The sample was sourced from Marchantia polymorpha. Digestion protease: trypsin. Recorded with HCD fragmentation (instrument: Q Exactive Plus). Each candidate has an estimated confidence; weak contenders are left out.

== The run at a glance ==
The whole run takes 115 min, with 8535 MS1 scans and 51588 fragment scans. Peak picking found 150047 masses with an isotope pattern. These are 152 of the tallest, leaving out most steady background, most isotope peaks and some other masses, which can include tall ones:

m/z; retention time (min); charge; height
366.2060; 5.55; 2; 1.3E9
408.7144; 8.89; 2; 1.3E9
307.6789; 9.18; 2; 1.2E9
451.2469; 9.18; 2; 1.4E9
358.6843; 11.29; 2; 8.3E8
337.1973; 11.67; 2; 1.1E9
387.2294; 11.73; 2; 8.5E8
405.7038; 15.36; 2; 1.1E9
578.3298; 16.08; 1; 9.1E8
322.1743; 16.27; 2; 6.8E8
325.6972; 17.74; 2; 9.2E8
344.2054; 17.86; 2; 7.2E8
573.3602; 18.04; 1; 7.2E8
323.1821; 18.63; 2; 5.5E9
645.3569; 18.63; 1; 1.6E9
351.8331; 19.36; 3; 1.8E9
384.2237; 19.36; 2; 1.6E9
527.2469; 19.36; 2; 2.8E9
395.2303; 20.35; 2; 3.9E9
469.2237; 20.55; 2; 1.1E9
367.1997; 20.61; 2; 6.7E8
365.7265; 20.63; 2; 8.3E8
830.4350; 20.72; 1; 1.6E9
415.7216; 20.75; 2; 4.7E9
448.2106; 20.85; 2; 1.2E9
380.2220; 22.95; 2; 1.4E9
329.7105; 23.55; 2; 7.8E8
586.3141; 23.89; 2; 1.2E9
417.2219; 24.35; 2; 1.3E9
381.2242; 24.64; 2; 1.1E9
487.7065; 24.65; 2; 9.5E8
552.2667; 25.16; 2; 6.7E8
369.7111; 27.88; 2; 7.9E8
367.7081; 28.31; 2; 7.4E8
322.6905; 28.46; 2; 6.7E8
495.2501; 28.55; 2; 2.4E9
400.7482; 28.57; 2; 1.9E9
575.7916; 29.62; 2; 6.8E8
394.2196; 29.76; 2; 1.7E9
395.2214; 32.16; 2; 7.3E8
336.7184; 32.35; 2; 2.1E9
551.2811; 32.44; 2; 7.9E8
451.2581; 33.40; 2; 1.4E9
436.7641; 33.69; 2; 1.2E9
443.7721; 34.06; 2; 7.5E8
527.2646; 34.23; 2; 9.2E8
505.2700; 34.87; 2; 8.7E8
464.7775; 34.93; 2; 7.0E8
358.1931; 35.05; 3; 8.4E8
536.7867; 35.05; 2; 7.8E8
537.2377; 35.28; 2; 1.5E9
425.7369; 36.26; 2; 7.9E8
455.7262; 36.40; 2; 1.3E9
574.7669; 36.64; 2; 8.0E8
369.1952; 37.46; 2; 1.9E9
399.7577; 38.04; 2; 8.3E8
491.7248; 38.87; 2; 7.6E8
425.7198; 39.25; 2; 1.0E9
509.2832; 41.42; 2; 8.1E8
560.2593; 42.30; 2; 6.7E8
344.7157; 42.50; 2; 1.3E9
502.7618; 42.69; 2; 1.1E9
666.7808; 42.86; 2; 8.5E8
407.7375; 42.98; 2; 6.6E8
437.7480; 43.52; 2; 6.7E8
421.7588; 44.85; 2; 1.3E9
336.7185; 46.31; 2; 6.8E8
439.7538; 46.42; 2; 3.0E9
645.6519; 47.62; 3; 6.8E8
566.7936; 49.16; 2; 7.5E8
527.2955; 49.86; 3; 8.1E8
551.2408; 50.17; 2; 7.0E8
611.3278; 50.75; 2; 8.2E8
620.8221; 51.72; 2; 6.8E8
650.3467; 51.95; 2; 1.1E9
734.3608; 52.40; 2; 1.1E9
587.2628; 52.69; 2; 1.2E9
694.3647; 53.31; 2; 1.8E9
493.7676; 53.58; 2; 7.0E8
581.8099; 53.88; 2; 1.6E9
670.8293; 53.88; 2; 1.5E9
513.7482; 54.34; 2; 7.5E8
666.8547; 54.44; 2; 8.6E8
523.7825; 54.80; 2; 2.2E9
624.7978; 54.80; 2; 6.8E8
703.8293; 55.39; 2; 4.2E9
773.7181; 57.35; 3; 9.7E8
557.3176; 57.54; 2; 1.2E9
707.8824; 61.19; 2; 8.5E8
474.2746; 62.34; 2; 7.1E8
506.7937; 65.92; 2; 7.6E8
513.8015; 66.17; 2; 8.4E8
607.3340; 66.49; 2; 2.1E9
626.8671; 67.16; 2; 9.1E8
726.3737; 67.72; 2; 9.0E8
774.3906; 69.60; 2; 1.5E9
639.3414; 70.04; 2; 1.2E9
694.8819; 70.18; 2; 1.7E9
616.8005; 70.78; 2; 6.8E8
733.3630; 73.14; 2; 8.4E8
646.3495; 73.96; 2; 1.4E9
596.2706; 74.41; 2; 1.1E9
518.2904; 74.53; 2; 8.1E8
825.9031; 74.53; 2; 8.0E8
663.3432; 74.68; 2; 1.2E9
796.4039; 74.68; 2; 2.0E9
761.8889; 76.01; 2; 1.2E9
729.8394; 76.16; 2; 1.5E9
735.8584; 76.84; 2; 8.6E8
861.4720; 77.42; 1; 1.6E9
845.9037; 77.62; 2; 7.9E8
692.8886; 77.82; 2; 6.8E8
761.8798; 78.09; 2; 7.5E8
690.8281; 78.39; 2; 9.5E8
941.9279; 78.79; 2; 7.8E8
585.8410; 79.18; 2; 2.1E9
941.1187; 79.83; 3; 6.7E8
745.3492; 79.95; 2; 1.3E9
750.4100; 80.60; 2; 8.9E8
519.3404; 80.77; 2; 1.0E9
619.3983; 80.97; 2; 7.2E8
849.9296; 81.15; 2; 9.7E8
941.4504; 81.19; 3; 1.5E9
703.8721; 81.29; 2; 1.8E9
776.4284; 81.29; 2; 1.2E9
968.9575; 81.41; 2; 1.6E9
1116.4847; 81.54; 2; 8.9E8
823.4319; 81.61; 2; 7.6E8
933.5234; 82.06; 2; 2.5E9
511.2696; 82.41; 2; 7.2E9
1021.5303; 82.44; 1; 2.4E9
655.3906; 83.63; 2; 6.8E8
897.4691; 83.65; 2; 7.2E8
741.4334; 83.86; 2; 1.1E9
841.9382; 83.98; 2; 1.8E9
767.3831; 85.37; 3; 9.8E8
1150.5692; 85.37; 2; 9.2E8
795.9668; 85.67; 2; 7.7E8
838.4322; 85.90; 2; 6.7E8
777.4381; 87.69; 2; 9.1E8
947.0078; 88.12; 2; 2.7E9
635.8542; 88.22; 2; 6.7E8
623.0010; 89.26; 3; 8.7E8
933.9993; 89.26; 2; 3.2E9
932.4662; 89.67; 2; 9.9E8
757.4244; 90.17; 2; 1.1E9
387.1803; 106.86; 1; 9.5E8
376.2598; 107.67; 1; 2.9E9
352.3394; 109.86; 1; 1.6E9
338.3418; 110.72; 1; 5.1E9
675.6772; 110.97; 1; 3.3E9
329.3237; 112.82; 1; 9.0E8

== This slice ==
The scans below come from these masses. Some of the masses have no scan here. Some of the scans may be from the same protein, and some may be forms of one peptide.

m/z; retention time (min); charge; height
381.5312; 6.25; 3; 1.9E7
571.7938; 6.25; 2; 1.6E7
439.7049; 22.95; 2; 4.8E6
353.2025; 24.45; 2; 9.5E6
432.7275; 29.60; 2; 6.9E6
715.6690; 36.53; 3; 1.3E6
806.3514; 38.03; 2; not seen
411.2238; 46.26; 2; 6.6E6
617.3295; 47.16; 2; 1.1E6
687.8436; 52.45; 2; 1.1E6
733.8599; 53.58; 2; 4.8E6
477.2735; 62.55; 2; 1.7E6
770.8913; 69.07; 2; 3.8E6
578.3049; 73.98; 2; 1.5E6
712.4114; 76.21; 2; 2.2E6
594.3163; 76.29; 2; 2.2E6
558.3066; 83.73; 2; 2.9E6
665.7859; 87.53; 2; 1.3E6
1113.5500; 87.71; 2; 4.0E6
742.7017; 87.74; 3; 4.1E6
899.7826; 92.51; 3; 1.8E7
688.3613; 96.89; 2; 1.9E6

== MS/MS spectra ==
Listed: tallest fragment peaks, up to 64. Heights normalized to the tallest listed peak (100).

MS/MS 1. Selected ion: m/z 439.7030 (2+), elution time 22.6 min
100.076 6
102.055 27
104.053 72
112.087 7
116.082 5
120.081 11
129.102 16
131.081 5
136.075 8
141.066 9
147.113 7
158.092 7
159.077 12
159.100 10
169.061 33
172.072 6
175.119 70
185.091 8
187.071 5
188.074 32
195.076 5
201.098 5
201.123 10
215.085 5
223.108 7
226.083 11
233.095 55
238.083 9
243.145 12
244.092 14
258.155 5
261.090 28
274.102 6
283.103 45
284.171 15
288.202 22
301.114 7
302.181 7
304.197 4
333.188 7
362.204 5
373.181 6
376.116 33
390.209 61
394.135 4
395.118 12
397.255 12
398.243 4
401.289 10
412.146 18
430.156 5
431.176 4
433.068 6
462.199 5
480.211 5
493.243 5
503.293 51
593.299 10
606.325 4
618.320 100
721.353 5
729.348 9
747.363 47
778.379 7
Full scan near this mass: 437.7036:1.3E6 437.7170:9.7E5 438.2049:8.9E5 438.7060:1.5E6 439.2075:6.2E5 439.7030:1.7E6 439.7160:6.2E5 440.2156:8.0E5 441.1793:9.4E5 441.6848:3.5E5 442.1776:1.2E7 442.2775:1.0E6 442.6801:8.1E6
Best hit: MEDIGSAR
Match confidence: 90%
Protein: Peptide deformylase (AXG93_3911s1450, A0A176W4A5)
Fragment ions: 102.055 is imm. E | 104.053 is imm. M | 112.087 is imm. R-NH3 | 131.081 is int. SA-CO | 141.066 is int. SA-H2O | 158.092 is y1-NH3 | 159.077 is int. SA | 175.119 is y1 | 233.095 is a2 | 243.145 is y5-H2O++ | 261.090 is b2 | 333.188 is y3 | 373.181 is y4-NH3 | 376.116 is b3 | 390.209 is y4 | 503.293 is y5 | 618.320 is y6 | 729.348 is y7-H2O | 747.363 is y7

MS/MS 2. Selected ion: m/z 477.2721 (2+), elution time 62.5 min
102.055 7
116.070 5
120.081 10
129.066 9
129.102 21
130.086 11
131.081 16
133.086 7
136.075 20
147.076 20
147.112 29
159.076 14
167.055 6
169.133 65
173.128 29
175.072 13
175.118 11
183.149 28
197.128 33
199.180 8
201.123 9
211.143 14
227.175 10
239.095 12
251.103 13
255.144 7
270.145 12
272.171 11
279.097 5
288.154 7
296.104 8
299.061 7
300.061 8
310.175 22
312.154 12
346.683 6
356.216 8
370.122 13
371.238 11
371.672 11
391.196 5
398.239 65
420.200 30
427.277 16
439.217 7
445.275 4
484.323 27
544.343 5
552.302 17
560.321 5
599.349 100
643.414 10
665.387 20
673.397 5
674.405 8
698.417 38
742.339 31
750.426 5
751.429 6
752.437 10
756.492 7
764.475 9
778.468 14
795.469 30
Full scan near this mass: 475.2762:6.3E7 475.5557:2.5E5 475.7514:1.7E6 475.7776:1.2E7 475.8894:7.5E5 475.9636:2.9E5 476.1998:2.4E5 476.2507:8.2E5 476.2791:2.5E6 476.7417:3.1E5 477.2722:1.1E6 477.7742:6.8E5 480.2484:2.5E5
Best hit: ASPVDLVPR
Match confidence: 90%
Protein: PUM-HD domain-containing protein (AXG93_4601s1280, A0A176VYZ3)
Fragment ions: 131.081 is a2 | 159.076 is b2 | 175.118 is y1 | 255.144 is y2-NH3 | 272.171 is y2 | 312.154 is int. PVD | 371.238 is y3 | 398.239 is y7++ | 484.323 is y4 | 599.349 is y5 | 698.417 is y6 | 795.469 is y7

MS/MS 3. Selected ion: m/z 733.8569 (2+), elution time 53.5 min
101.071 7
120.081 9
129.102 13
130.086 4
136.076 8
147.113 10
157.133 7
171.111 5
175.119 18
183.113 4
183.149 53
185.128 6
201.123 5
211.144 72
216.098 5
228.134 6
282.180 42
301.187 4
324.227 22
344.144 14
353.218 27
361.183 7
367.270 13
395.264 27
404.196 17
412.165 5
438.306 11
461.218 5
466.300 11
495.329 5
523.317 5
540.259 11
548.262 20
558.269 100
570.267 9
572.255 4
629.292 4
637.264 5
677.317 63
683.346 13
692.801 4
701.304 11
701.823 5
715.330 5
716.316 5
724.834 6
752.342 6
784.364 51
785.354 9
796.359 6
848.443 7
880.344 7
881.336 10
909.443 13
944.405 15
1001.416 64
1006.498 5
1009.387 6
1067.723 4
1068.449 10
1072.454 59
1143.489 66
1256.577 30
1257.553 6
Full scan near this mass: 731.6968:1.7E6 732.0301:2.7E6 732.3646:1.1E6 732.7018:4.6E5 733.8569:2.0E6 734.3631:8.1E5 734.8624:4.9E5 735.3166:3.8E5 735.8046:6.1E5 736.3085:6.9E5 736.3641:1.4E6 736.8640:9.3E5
Best hit: LPLAAGC[+57.0215]PEPGPC[+57.0215]K
Match confidence: 99%
Protein: Peptide deformylase (AXG93_3911s1450, A0A176W4A5)
Fragment ions: 129.102 is y1-H2O | 130.086 is y1-NH3 | 147.113 is y1 | 157.133 is int. LA-CO | 183.149 is a2 | 185.128 is int. LA | 211.144 is b2 | 282.180 is int. PLA | 324.227 is b3 | 353.218 is int. PLAA | 367.270 is a4 | 395.264 is b4 | 404.196 is y3 | 412.165 is int. PGPC[+57.0215] | 438.306 is a5 | 461.218 is y4 | 466.300 is b5 | 495.329 is a6 | 523.317 is b6 | 558.269 is y5 | 570.267 is int. PLAAGC[+57.0215] | 572.255 is y11++ | 677.317 is y13++ | 683.346 is b7 | 784.364 is y7 | 909.443 is b9 | 1001.416 is y9 | 1006.498 is b10 | 1072.454 is y10 | 1143.489 is y11 | 1256.577 is y12

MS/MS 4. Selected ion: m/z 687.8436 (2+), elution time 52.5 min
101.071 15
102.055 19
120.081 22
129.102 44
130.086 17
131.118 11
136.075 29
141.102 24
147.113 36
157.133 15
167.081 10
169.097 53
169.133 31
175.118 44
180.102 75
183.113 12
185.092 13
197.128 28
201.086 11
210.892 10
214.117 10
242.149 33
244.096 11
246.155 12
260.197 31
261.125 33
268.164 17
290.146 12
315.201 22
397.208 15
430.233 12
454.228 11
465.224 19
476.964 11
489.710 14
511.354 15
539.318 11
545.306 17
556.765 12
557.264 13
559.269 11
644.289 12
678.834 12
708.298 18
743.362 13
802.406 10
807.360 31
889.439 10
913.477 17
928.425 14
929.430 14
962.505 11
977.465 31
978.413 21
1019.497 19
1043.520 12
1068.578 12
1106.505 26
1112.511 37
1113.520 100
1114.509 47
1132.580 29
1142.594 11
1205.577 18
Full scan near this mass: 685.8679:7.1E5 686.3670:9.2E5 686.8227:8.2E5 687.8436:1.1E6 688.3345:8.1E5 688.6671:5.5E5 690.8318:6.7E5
Best hit: APVEGIVAAM[+15.9949]EDR picked at isotope +1
Match confidence: 99%
Protein: PUM-HD domain-containing protein (AXG93_4601s1280, A0A176VYZ3)
Fragment ions: 102.055 is imm. E | 141.102 is a2 | 169.097 is b2 | 175.118 is y1 | 242.149 is int. VAA | 268.164 is b3 | 290.146 is y2 | 397.208 is b4 | 454.228 is b5 | 678.834 is parent-NH3++ | 708.298 is y6 | 743.362 is y7-CH4SO | 807.360 is y7 | 977.465 is y9 | 1106.505 is y10 | 1205.577 is y11

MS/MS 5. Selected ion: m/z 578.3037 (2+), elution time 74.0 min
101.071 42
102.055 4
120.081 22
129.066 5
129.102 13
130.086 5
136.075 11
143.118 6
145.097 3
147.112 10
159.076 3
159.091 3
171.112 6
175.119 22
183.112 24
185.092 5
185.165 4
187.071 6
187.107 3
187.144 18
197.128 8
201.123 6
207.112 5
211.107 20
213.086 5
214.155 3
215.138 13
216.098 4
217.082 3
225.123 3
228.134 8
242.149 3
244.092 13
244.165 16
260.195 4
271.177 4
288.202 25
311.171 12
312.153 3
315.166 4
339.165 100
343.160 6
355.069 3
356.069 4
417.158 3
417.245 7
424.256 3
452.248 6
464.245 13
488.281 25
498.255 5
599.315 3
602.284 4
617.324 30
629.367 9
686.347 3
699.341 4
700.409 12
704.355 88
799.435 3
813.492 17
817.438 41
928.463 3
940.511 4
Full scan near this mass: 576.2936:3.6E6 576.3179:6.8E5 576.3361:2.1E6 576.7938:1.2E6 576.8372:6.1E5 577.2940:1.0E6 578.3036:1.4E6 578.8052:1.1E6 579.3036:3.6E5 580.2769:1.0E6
Best hit: [-17.0265]-QVQLSEAEIR
Match confidence: 99%
Protein: Uncharacterized protein (AXG93_601s1000, A0A176WLH6)
Fragment ions: 101.071 is imm. Q | 102.055 is imm. E | 175.119 is y1 | 183.112 is a2 | 201.123 is int. LS | 211.107 is b2 | 214.155 is int. QL-CO | 217.082 is int. SE | 228.134 is int. VQ | 242.149 is int. QL | 271.177 is y2-NH3 | 288.202 is y2 | 311.171 is a3 | 339.165 is b3 | 417.158 is int. SEAE | 417.245 is y3 | 424.256 is a4 | 452.248 is b4 | 464.245 is y8-H2O++ | 488.281 is y4 | 599.315 is y5-H2O | 617.324 is y5 | 686.347 is y6-H2O | 704.355 is y6 | 799.435 is y7-H2O | 817.438 is y7 | 928.463 is y8-NH3

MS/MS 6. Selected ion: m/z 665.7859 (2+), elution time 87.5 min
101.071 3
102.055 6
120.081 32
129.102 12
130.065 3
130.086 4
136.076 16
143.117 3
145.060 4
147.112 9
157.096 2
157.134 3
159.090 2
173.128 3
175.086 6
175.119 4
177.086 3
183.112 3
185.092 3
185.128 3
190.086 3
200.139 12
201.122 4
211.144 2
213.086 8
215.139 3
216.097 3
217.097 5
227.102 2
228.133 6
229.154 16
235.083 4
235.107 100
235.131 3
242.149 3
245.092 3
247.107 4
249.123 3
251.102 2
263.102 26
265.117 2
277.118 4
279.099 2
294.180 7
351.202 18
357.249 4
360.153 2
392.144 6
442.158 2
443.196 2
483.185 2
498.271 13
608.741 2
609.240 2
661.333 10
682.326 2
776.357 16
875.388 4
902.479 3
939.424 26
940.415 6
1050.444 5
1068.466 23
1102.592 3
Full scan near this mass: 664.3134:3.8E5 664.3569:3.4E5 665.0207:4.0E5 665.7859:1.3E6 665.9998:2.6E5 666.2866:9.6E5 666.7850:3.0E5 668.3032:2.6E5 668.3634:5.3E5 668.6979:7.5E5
Best hit: DFEYDYFGFK
Match confidence: 99%
Protein: Ribonucleoside-diphosphate reductase (AXG93_1629s1110, A0A176WEY5)
Fragment ions: 102.055 is imm. E | 120.081 is imm. F | 129.102 is y1-H2O | 130.086 is y1-NH3 | 136.076 is imm. Y | 147.112 is y1 | 235.107 is a2 | 245.092 is b2-H2O | 249.123 is int. FE-CO | 251.102 is int. YD-CO | 263.102 is b2 | 277.118 is int. FE | 279.099 is int. YD | 294.180 is y2 | 351.202 is y3 | 392.144 is b3 | 442.158 is int. YDY | 483.185 is int. DYFG | 498.271 is y4 | 661.333 is y5 | 776.357 is y6 | 939.424 is y7 | 1068.466 is y8

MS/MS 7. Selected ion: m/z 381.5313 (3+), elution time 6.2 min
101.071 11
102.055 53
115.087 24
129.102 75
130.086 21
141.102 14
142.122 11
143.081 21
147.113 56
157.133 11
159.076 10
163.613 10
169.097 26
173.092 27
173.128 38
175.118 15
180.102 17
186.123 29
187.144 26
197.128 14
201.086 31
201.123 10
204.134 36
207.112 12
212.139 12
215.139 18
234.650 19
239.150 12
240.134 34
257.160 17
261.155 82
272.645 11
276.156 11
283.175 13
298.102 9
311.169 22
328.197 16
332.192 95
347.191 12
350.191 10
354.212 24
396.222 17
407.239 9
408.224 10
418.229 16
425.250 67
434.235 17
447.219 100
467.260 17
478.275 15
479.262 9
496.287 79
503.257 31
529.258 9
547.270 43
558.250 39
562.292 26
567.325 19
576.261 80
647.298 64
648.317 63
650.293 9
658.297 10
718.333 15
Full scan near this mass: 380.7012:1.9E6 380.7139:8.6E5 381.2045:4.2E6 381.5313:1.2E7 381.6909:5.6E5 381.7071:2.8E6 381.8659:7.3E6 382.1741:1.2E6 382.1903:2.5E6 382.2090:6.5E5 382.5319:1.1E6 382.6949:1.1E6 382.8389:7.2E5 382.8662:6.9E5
Best hit: GKAPAAAEDAGGK
Match confidence: 99%
Protein: Peptidyl-prolyl cis-trans isomerase (AXG93_1502s1110, A0A176WEJ2)
Fragment ions: 102.055 is imm. E | 115.087 is int. AA-CO | 129.102 is y1-H2O | 130.086 is y1-NH3 | 143.081 is int. AA | 147.113 is y1 | 169.097 is b2-NH3 | 173.092 is int. AE-CO | 186.123 is b2 | 201.086 is int. AE | 204.134 is y2 | 239.150 is b3-H2O | 240.134 is b3-NH3 | 257.160 is b3 | 261.155 is y3 | 311.169 is int. APAA | 332.192 is y4 | 354.212 is b4 | 407.239 is b5-H2O | 408.224 is b5-NH3 | 425.250 is b5 | 447.219 is y5 | 478.275 is b6-H2O | 479.262 is b6-NH3 | 496.287 is b6 | 558.250 is y6-H2O | 567.325 is b7 | 576.261 is y6 | 647.298 is y7 | 718.333 is y8
Apparently also in the isolation window: LTEAAEK, 2+, precursor 381.20. Ions: 215.139 is b2 | 276.156 is y2 | 347.191 is y3 | 418.229 is y4 | 547.270 is y5 | 648.317 is y6

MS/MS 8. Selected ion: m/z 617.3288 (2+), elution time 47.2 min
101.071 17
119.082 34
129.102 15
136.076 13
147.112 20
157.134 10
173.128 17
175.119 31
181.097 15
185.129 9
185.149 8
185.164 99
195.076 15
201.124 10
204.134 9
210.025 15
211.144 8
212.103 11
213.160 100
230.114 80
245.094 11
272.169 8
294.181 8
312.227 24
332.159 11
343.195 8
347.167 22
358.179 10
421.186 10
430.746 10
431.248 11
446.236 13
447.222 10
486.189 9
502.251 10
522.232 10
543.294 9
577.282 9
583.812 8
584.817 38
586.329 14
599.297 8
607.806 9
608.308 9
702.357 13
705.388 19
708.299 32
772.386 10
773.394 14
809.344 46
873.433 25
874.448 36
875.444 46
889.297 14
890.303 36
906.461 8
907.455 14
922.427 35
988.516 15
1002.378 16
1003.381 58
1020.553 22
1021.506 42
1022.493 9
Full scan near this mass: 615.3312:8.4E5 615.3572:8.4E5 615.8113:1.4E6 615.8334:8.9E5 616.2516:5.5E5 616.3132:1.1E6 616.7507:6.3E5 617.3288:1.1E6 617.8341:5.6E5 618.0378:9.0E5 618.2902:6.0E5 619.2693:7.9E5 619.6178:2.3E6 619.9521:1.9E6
Best hit: VIVLTGETGC[+57.0215]GK
Match confidence: 99%
Protein: RNA helicase (Mp_5g21170, A0AAF6BKN8)
Fragment ions: 129.102 is y1-H2O | 147.112 is y1 | 185.164 is a2 | 204.134 is y2 | 213.160 is b2 | 312.227 is b3 | 421.186 is y4 | 502.251 is y10-H2O++ | 522.232 is y5 | 708.299 is y7 | 809.344 is y8 | 922.427 is y9 | 1021.506 is y10

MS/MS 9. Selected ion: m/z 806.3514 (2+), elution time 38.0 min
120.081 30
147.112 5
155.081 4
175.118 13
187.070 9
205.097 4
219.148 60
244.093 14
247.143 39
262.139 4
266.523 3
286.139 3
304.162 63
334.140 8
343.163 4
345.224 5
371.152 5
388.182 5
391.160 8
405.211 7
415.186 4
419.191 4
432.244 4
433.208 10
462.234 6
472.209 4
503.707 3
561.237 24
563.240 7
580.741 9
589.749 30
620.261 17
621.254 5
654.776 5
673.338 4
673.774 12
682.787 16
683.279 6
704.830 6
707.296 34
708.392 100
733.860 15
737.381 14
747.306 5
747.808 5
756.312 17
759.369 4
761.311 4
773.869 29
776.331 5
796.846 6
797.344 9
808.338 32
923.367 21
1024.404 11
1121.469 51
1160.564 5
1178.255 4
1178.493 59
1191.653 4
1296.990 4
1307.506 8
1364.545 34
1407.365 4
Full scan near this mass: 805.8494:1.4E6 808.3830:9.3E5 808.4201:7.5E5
Best hit: VFGEGPTDTSGGSDER picked at isotope +1
Match confidence: 99%
Protein: alpha-L-fucosidase (Mp_5g23390, A0AAF6BLG5)
Fragment ions: 120.081 is imm. F | 155.081 is int. GP | 175.118 is y1 | 187.070 is int. GE | 205.097 is int. FG | 219.148 is a2 | 244.093 is int. GEG | 247.143 is b2 | 304.162 is b3 | 334.140 is int. FGE | 371.152 is int. GPTD | 391.160 is int. FGEG | 405.211 is a4 | 419.191 is y3 | 433.208 is b4 | 503.707 is y10-H2O++ | 561.237 is y11++ | 563.240 is y5 | 580.741 is y12-H2O++ | 589.749 is y12++ | 620.261 is y6 | 673.774 is y14-H2O++ | 682.787 is y14++ | 707.296 is y7 | 747.306 is y15-H2O++ | 747.808 is y15-NH3++ | 756.312 is y15++ | 796.846 is parent-H2O++ | 797.344 is parent-NH3++ | 808.338 is y8 | 923.367 is y9 | 1024.404 is y10 | 1121.469 is y11 | 1178.493 is y12 | 1364.545 is y14

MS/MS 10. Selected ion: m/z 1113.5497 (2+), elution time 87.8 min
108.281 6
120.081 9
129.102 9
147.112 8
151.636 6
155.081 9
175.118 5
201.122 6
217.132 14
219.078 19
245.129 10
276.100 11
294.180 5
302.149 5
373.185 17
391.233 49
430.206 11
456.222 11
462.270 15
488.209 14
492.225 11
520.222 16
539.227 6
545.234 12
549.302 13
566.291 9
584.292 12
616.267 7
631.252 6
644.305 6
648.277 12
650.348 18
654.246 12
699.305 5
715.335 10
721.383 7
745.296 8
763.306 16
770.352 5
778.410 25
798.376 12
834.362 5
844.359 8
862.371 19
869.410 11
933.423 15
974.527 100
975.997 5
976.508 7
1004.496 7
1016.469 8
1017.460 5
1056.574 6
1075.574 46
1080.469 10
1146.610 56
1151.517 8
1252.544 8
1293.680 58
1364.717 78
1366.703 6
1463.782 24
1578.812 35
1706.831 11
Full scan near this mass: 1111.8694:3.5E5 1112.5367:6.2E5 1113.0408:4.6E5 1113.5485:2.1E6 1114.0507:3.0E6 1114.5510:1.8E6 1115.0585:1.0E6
Best hit: M[+15.9949]AGPFQDVAFATPVGATSAPFK
Match confidence: 99%
Protein: Peptidyl-prolyl cis-trans isomerase (AXG93_1502s1110, A0A176WEJ2)
Fragment ions: 120.081 is imm. F | 129.102 is y1-H2O | 147.112 is y1 | 155.081 is b2-CH4SO | 217.132 is int. PF-CO | 219.078 is b2 | 245.129 is int. PF | 276.100 is b3 | 294.180 is y2 | 302.149 is int. GPF | 373.185 is int. PFQ | 391.233 is y3 | 430.206 is int. GPFQ | 456.222 is b5-CH4SO | 462.270 is y4 | 488.209 is int. PFQD | 492.225 is a5 | 520.222 is b5 | 549.302 is y5 | 631.252 is b6-NH3 | 648.277 is b6 | 650.348 is y6 | 699.305 is b7-CH4SO | 721.383 is y7 | 745.296 is b7-H2O | 763.306 is b7 | 778.410 is y8 | 798.376 is b8-CH4SO | 844.359 is b8-H2O | 862.371 is b8 | 869.410 is b9-CH4SO | 974.527 is y10 | 975.997 is y19++ | 1004.496 is y20++ | 1075.574 is y11 | 1080.469 is b10 | 1146.610 is y12 | 1151.517 is b11 | 1293.680 is y13 | 1364.717 is y14 | 1463.782 is y15 | 1578.812 is y16

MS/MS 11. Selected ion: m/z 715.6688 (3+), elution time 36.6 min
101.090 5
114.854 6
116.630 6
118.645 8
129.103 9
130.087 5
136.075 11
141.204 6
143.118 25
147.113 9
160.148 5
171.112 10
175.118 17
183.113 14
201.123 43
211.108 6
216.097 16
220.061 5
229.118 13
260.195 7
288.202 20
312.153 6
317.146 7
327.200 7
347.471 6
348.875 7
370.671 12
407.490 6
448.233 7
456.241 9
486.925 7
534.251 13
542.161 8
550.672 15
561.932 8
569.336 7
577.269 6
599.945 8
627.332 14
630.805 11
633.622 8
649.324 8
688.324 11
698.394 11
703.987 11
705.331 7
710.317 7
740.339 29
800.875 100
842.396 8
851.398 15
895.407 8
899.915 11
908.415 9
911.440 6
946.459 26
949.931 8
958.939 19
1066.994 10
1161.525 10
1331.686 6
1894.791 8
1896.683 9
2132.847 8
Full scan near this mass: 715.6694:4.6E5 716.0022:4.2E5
Best hit: EVTNTPQDVEEEREPTGSK
Match confidence: 90%
Protein: PUM-HD domain-containing protein (AXG93_4601s1280, A0A176VYZ3)
Fragment ions: 129.103 is y1-H2O | 130.087 is y1-NH3 | 147.113 is y1 | 201.123 is a2 | 211.108 is b2-H2O | 229.118 is b2 | 312.153 is b3-H2O | 317.146 is int. TNT | 630.805 is y11++ | 688.324 is y12++ | 800.875 is y14++ | 842.396 is y15-H2O++ | 851.398 is y15++ | 899.915 is y16-NH3++ | 908.415 is y16++ | 949.931 is y17-H2O++ | 958.939 is y17++ | 1161.525 is y10

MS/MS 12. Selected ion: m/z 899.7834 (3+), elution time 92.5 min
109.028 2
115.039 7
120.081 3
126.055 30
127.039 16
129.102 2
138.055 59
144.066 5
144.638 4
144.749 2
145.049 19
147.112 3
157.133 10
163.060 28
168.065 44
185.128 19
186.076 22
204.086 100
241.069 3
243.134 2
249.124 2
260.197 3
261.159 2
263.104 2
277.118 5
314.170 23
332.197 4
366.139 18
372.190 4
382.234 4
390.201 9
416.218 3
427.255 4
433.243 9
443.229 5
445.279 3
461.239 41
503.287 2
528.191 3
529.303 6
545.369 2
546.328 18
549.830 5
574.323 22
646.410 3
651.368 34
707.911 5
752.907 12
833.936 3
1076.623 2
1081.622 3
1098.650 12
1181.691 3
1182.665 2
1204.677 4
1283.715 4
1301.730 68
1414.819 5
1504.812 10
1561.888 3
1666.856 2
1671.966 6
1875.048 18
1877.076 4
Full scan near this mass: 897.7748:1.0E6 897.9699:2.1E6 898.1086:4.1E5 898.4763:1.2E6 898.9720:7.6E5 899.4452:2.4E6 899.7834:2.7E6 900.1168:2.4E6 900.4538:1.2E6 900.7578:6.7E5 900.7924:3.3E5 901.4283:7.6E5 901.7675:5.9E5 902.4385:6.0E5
Best hit: unknown

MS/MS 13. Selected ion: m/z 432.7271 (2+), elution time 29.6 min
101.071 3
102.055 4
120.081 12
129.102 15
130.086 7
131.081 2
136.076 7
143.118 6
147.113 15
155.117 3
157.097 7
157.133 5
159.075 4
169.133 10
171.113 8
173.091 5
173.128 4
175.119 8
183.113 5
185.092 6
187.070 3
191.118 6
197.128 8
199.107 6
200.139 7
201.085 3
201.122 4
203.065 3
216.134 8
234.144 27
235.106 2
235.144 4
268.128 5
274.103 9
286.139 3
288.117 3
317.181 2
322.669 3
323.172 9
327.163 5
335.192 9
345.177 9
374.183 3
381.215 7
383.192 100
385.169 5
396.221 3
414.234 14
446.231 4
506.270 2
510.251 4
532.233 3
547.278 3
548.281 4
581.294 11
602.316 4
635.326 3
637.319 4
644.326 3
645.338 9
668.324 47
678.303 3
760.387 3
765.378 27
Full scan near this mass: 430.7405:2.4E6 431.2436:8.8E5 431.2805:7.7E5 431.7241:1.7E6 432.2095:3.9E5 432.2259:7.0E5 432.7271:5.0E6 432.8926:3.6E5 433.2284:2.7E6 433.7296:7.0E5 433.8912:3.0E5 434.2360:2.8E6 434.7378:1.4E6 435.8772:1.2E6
Best hit: VPSAEFSK
Match confidence: 99%
Protein: Peptidyl-prolyl cis-trans isomerase (AXG93_1502s1110, A0A176WEJ2)
Fragment ions: 102.055 is imm. E | 120.081 is imm. F | 129.102 is y1-H2O | 130.086 is y1-NH3 | 131.081 is int. SA-CO | 147.113 is y1 | 157.097 is int. PS-CO | 159.075 is int. SA | 169.133 is a2 | 173.091 is int. AE-CO | 185.092 is int. PS | 197.128 is b2 | 201.085 is int. AE | 216.134 is y2-H2O | 234.144 is y2 | 235.106 is int. FS | 288.117 is int. SAE | 374.183 is y7-H2O++ | 381.215 is y3 | 383.192 is y7++ | 385.169 is int. PSAE | 510.251 is y4 | 581.294 is y5 | 668.324 is y6 | 765.378 is y7

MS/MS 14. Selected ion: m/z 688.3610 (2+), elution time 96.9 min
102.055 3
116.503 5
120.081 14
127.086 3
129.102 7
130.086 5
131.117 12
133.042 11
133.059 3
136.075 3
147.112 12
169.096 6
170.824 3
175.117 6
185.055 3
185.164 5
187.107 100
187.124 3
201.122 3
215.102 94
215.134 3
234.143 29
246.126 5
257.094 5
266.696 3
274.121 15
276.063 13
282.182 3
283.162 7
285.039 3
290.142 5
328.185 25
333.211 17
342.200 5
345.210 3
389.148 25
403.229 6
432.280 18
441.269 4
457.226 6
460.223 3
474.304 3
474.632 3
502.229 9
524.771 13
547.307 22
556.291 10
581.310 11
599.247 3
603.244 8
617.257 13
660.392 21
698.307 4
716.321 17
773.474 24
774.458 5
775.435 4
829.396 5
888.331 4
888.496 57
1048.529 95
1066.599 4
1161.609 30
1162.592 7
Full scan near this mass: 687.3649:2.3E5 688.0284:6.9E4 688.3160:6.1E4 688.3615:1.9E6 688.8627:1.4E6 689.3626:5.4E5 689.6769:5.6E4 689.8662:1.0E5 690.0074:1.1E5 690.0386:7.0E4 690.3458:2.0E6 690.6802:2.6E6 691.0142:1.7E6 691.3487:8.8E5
Best hit: DVIC[+57.0215]DLLDVVSK
Match confidence: 99%
Protein: alpha-L-fucosidase (Mp_5g23390, A0AAF6BLG5)
Fragment ions: 129.102 is y1-H2O | 130.086 is y1-NH3 | 133.042 is imm. C(cam) | 147.112 is y1 | 187.107 is a2 | 215.102 is b2 | 234.143 is y2 | 246.126 is int. IC[+57.0215]-CO | 274.121 is int. IC[+57.0215] | 276.063 is int. C[+57.0215]D | 328.185 is b3 | 333.211 is y3 | 342.200 is int. DLL | 389.148 is int. IC[+57.0215]D | 432.280 is y4 | 441.269 is int. LLDV | 457.226 is int. DLLD | 502.229 is int. IC[+57.0215]DL | 524.771 is y9++ | 547.307 is y5 | 581.310 is y10++ | 603.244 is b5 | 660.392 is y6 | 698.307 is b6-H2O | 716.321 is b6 | 773.474 is y7 | 888.496 is y8 | 1048.529 is y9 | 1161.609 is y10

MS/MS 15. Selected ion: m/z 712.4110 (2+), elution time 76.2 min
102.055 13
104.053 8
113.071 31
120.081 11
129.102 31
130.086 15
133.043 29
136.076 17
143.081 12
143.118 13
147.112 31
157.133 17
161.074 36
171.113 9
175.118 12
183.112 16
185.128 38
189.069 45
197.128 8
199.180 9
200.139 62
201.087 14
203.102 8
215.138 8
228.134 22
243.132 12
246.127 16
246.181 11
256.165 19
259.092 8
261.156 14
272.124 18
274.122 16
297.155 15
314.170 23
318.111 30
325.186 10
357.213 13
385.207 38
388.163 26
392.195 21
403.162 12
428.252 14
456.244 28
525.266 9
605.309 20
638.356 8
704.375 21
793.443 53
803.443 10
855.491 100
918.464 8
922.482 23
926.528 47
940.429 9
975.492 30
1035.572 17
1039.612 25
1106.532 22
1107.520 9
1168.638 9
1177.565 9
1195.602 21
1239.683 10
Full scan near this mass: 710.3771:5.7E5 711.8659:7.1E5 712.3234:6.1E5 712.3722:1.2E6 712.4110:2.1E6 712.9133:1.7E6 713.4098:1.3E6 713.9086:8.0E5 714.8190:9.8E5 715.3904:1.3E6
Best hit: IAAELAPVQAELAK
Match confidence: 90%
Protein: PUM-HD domain-containing protein (AXG93_4601s1280, A0A176VYZ3)
Fragment ions: 102.055 is imm. E | 129.102 is y1-H2O | 130.086 is y1-NH3 | 147.112 is y1 | 157.133 is a2 | 185.128 is b2 | 200.139 is y2-H2O | 256.165 is b3 | 272.124 is int. AAE | 314.170 is int. AEL | 325.186 is int. PVQ | 357.213 is a4 | 385.207 is b4 | 428.252 is y8++ | 525.266 is int. PVQAE | 855.491 is y8 | 926.528 is y9 | 1039.612 is y10 | 1239.683 is y12

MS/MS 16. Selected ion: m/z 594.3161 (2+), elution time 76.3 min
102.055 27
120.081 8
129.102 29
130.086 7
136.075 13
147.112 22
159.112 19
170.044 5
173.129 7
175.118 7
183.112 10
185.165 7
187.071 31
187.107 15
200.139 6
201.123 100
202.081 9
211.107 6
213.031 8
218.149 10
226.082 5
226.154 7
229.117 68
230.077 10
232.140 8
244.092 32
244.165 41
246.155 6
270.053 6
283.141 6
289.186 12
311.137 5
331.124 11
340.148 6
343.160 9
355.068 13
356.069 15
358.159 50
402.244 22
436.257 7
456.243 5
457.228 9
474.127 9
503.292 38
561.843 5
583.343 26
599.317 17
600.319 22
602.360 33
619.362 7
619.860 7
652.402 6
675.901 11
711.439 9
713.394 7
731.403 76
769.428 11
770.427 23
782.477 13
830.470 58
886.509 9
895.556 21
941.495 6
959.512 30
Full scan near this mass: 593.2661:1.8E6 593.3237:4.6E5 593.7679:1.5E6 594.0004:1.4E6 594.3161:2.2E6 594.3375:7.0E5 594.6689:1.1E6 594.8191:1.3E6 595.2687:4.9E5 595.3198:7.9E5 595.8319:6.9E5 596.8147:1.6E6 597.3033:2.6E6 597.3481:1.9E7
Best hit: DLEVEVTGLGR
Match confidence: 99%
Protein: Peptide deformylase (AXG93_3911s1450, A0A176W4A5)
Fragment ions: 102.055 is imm. E | 175.118 is y1 | 201.123 is a2 | 211.107 is b2-H2O | 229.117 is b2 | 232.140 is y2 | 340.148 is b3-H2O | 358.159 is b3 | 402.244 is y4 | 457.228 is b4 | 503.292 is y5 | 602.360 is y6 | 713.394 is y7-H2O | 731.403 is y7 | 830.470 is y8 | 941.495 is y9-H2O | 959.512 is y9

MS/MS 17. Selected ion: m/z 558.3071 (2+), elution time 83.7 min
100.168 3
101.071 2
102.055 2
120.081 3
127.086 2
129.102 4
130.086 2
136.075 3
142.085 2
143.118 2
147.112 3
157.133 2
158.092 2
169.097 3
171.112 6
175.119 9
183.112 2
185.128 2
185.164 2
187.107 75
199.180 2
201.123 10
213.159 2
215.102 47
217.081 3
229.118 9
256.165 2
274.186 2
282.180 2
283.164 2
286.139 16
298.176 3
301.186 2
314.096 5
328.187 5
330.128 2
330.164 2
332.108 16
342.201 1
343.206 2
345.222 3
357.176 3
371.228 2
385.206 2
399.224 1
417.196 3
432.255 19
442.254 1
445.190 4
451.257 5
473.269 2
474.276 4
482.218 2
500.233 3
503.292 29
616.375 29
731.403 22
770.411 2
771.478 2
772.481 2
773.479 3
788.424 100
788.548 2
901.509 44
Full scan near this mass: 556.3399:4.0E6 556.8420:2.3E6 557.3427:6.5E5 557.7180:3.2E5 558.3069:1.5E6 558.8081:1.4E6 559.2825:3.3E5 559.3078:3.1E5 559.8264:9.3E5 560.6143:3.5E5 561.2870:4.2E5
Best hit: DVIGDLASAVR
Match confidence: 99%
Protein: alpha-L-fucosidase (Mp_5g23390, A0AAF6BLG5)
Fragment ions: 143.118 is int. IG-CO | 157.133 is int. LA-CO | 158.092 is y1-NH3 | 171.112 is int. IG | 175.119 is y1 | 185.128 is int. LA | 185.164 is int. VI-CO | 187.107 is a2 | 201.123 is int. DL-CO | 213.159 is int. VI | 215.102 is b2 | 229.118 is int. DL | 274.186 is y2 | 286.139 is int. IGD | 328.187 is b3 | 345.222 is y3 | 357.176 is int. GDLA | 385.206 is b4 | 399.224 is int. IGDL | 432.255 is y4 | 442.254 is y9-H2O++ | 451.257 is y9++ | 482.218 is b5-H2O | 500.233 is b5 | 503.292 is y5 | 616.375 is y6 | 731.403 is y7 | 770.411 is y8-H2O | 788.424 is y8 | 901.509 is y9

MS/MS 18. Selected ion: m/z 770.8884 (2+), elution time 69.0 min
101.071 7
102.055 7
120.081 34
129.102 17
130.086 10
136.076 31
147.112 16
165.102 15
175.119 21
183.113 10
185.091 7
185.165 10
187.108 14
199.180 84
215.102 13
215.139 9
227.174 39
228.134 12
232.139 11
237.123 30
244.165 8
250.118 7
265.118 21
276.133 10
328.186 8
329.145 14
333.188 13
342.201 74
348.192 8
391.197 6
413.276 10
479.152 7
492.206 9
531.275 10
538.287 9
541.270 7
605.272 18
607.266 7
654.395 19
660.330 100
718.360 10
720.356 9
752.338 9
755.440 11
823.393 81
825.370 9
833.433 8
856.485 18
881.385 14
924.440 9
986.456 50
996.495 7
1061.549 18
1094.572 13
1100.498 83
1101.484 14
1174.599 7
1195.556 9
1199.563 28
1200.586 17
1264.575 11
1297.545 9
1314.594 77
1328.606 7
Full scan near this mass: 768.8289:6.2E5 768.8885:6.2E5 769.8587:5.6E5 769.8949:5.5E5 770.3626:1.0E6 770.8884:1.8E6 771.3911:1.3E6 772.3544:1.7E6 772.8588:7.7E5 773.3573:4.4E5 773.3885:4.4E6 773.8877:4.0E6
Best hit: IIDVNYYPTETGR
Match confidence: 99%
Protein: Ribonucleoside-diphosphate reductase (AXG93_1629s1110, A0A176WEY5)
Fragment ions: 102.055 is imm. E | 136.076 is imm. Y | 175.119 is y1 | 187.108 is int. DV-CO | 199.180 is a2 | 215.102 is int. DV | 227.174 is b2 | 232.139 is y2 | 328.186 is int. IDV | 329.145 is int. DVN | 333.188 is y3 | 342.201 is b3 | 492.206 is int. DVNY | 538.287 is b5-NH3 | 660.330 is y6 | 823.393 is y7 | 986.456 is y8 | 1100.498 is y9 | 1199.563 is y10 | 1314.594 is y11

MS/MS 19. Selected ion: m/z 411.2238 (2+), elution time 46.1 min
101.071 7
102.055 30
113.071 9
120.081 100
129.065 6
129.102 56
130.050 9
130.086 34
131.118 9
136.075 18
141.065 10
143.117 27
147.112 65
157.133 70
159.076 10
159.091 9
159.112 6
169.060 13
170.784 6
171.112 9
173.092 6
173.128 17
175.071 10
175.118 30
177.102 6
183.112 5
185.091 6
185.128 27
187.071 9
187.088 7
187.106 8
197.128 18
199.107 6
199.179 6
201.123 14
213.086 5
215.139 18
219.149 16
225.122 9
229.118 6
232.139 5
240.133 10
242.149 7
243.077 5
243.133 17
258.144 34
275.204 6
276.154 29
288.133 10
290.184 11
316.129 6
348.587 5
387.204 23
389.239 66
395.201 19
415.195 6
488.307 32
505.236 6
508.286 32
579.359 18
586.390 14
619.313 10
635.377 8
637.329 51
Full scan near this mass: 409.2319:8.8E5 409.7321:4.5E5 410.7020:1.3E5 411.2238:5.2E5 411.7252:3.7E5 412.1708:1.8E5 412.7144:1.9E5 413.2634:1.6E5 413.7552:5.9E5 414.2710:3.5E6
Best hit: EGFVLEK
Match confidence: 99%
Protein: PUM-HD domain-containing protein (AXG93_4601s1280, A0A176VYZ3)
Fragment ions: 102.055 is a1 | 120.081 is imm. F | 129.102 is y1-H2O | 130.086 is y1-NH3 | 147.112 is y1 | 159.076 is a2 | 169.060 is b2-H2O | 187.071 is b2 | 258.144 is y2-H2O | 276.154 is y2 | 316.129 is b3-H2O | 389.239 is y3 | 415.195 is b4-H2O | 488.307 is y4 | 635.377 is y5

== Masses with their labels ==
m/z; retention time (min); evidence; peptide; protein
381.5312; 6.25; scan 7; GKAPAAAEDAGGK; Peptidyl-prolyl cis-trans isomerase (A0A176WEJ2)
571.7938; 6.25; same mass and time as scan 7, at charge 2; GKAPAAAEDAGGK; Peptidyl-prolyl cis-trans isomerase (A0A176WEJ2)
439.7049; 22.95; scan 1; MEDIGSAR; Peptide deformylase (A0A176W4A5)
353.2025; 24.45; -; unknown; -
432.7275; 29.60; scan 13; VPSAEFSK; Peptidyl-prolyl cis-trans isomerase (A0A176WEJ2)
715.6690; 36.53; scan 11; EVTNTPQDVEEEREPTGSK; PUM-HD domain-containing protein (A0A176VYZ3)
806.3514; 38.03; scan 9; VFGEGPTDTSGGSDER picked at isotope +1; alpha-L-fucosidase (A0AAF6BLG5)
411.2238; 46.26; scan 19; EGFVLEK; PUM-HD domain-containing protein (A0A176VYZ3)
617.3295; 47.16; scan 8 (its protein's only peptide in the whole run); VIVLTGETGC[+57.0215]GK; RNA helicase (A0AAF6BKN8) (rests on one peptide)
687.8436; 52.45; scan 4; APVEGIVAAM[+15.9949]EDR picked at isotope +1; PUM-HD domain-containing protein (A0A176VYZ3)
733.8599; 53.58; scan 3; LPLAAGC[+57.0215]PEPGPC[+57.0215]K; Peptide deformylase (A0A176W4A5)
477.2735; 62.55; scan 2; ASPVDLVPR; PUM-HD domain-containing protein (A0A176VYZ3)
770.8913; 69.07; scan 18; IIDVNYYPTETGR; Ribonucleoside-diphosphate reductase (A0A176WEY5)
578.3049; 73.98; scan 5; [-17.0265]-QVQLSEAEIR; Uncharacterized protein (A0A176WLH6)
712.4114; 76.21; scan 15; IAAELAPVQAELAK; PUM-HD domain-containing protein (A0A176VYZ3)
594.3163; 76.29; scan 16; DLEVEVTGLGR; Peptide deformylase (A0A176W4A5)
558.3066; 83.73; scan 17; DVIGDLASAVR; alpha-L-fucosidase (A0AAF6BLG5)
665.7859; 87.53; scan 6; DFEYDYFGFK; Ribonucleoside-diphosphate reductase (A0A176WEY5)
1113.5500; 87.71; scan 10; M[+15.9949]AGPFQDVAFATPVGATSAPFK; Peptidyl-prolyl cis-trans isomerase (A0A176WEJ2)
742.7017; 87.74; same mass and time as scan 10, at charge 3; M[+15.9949]AGPFQDVAFATPVGATSAPFK; Peptidyl-prolyl cis-trans isomerase (A0A176WEJ2)
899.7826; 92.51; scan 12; unknown; -
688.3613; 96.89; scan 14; DVIC[+57.0215]DLLDVVSK; alpha-L-fucosidase (A0AAF6BLG5)

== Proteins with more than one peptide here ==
- Scans 1, 3 and 16: 3 peptides of Peptide deformylase (AXG93_3911s1450, A0A176W4A5). These scans cover residues 162-169, 264-274 and 320-333 of its 342 residues.
- Scans 2, 4, 11, 15 and 19: 5 peptides of PUM-HD domain-containing protein (AXG93_4601s1280, A0A176VYZ3). These scans cover residues 334-353, 462-470, 594-607 and 661-679 of its 854 residues.
- Scans 6 and 18: 2 peptides of Ribonucleoside-diphosphate reductase (AXG93_1629s1110, A0A176WEY5). These scans cover residues 143-152 and 502-514 of its 1455 residues.
- Scans 7, 10 and 13: 3 peptides of Peptidyl-prolyl cis-trans isomerase (AXG93_1502s1110, A0A176WEJ2). These scans cover residues 16-28, 77-84 and 109-130 of its 145 residues.
- Scans 9, 14 and 17: 3 peptides of alpha-L-fucosidase (Mp_5g23390, A0AAF6BLG5). These scans cover residues 135-145, 305-316 and 362-377 of its 491 residues.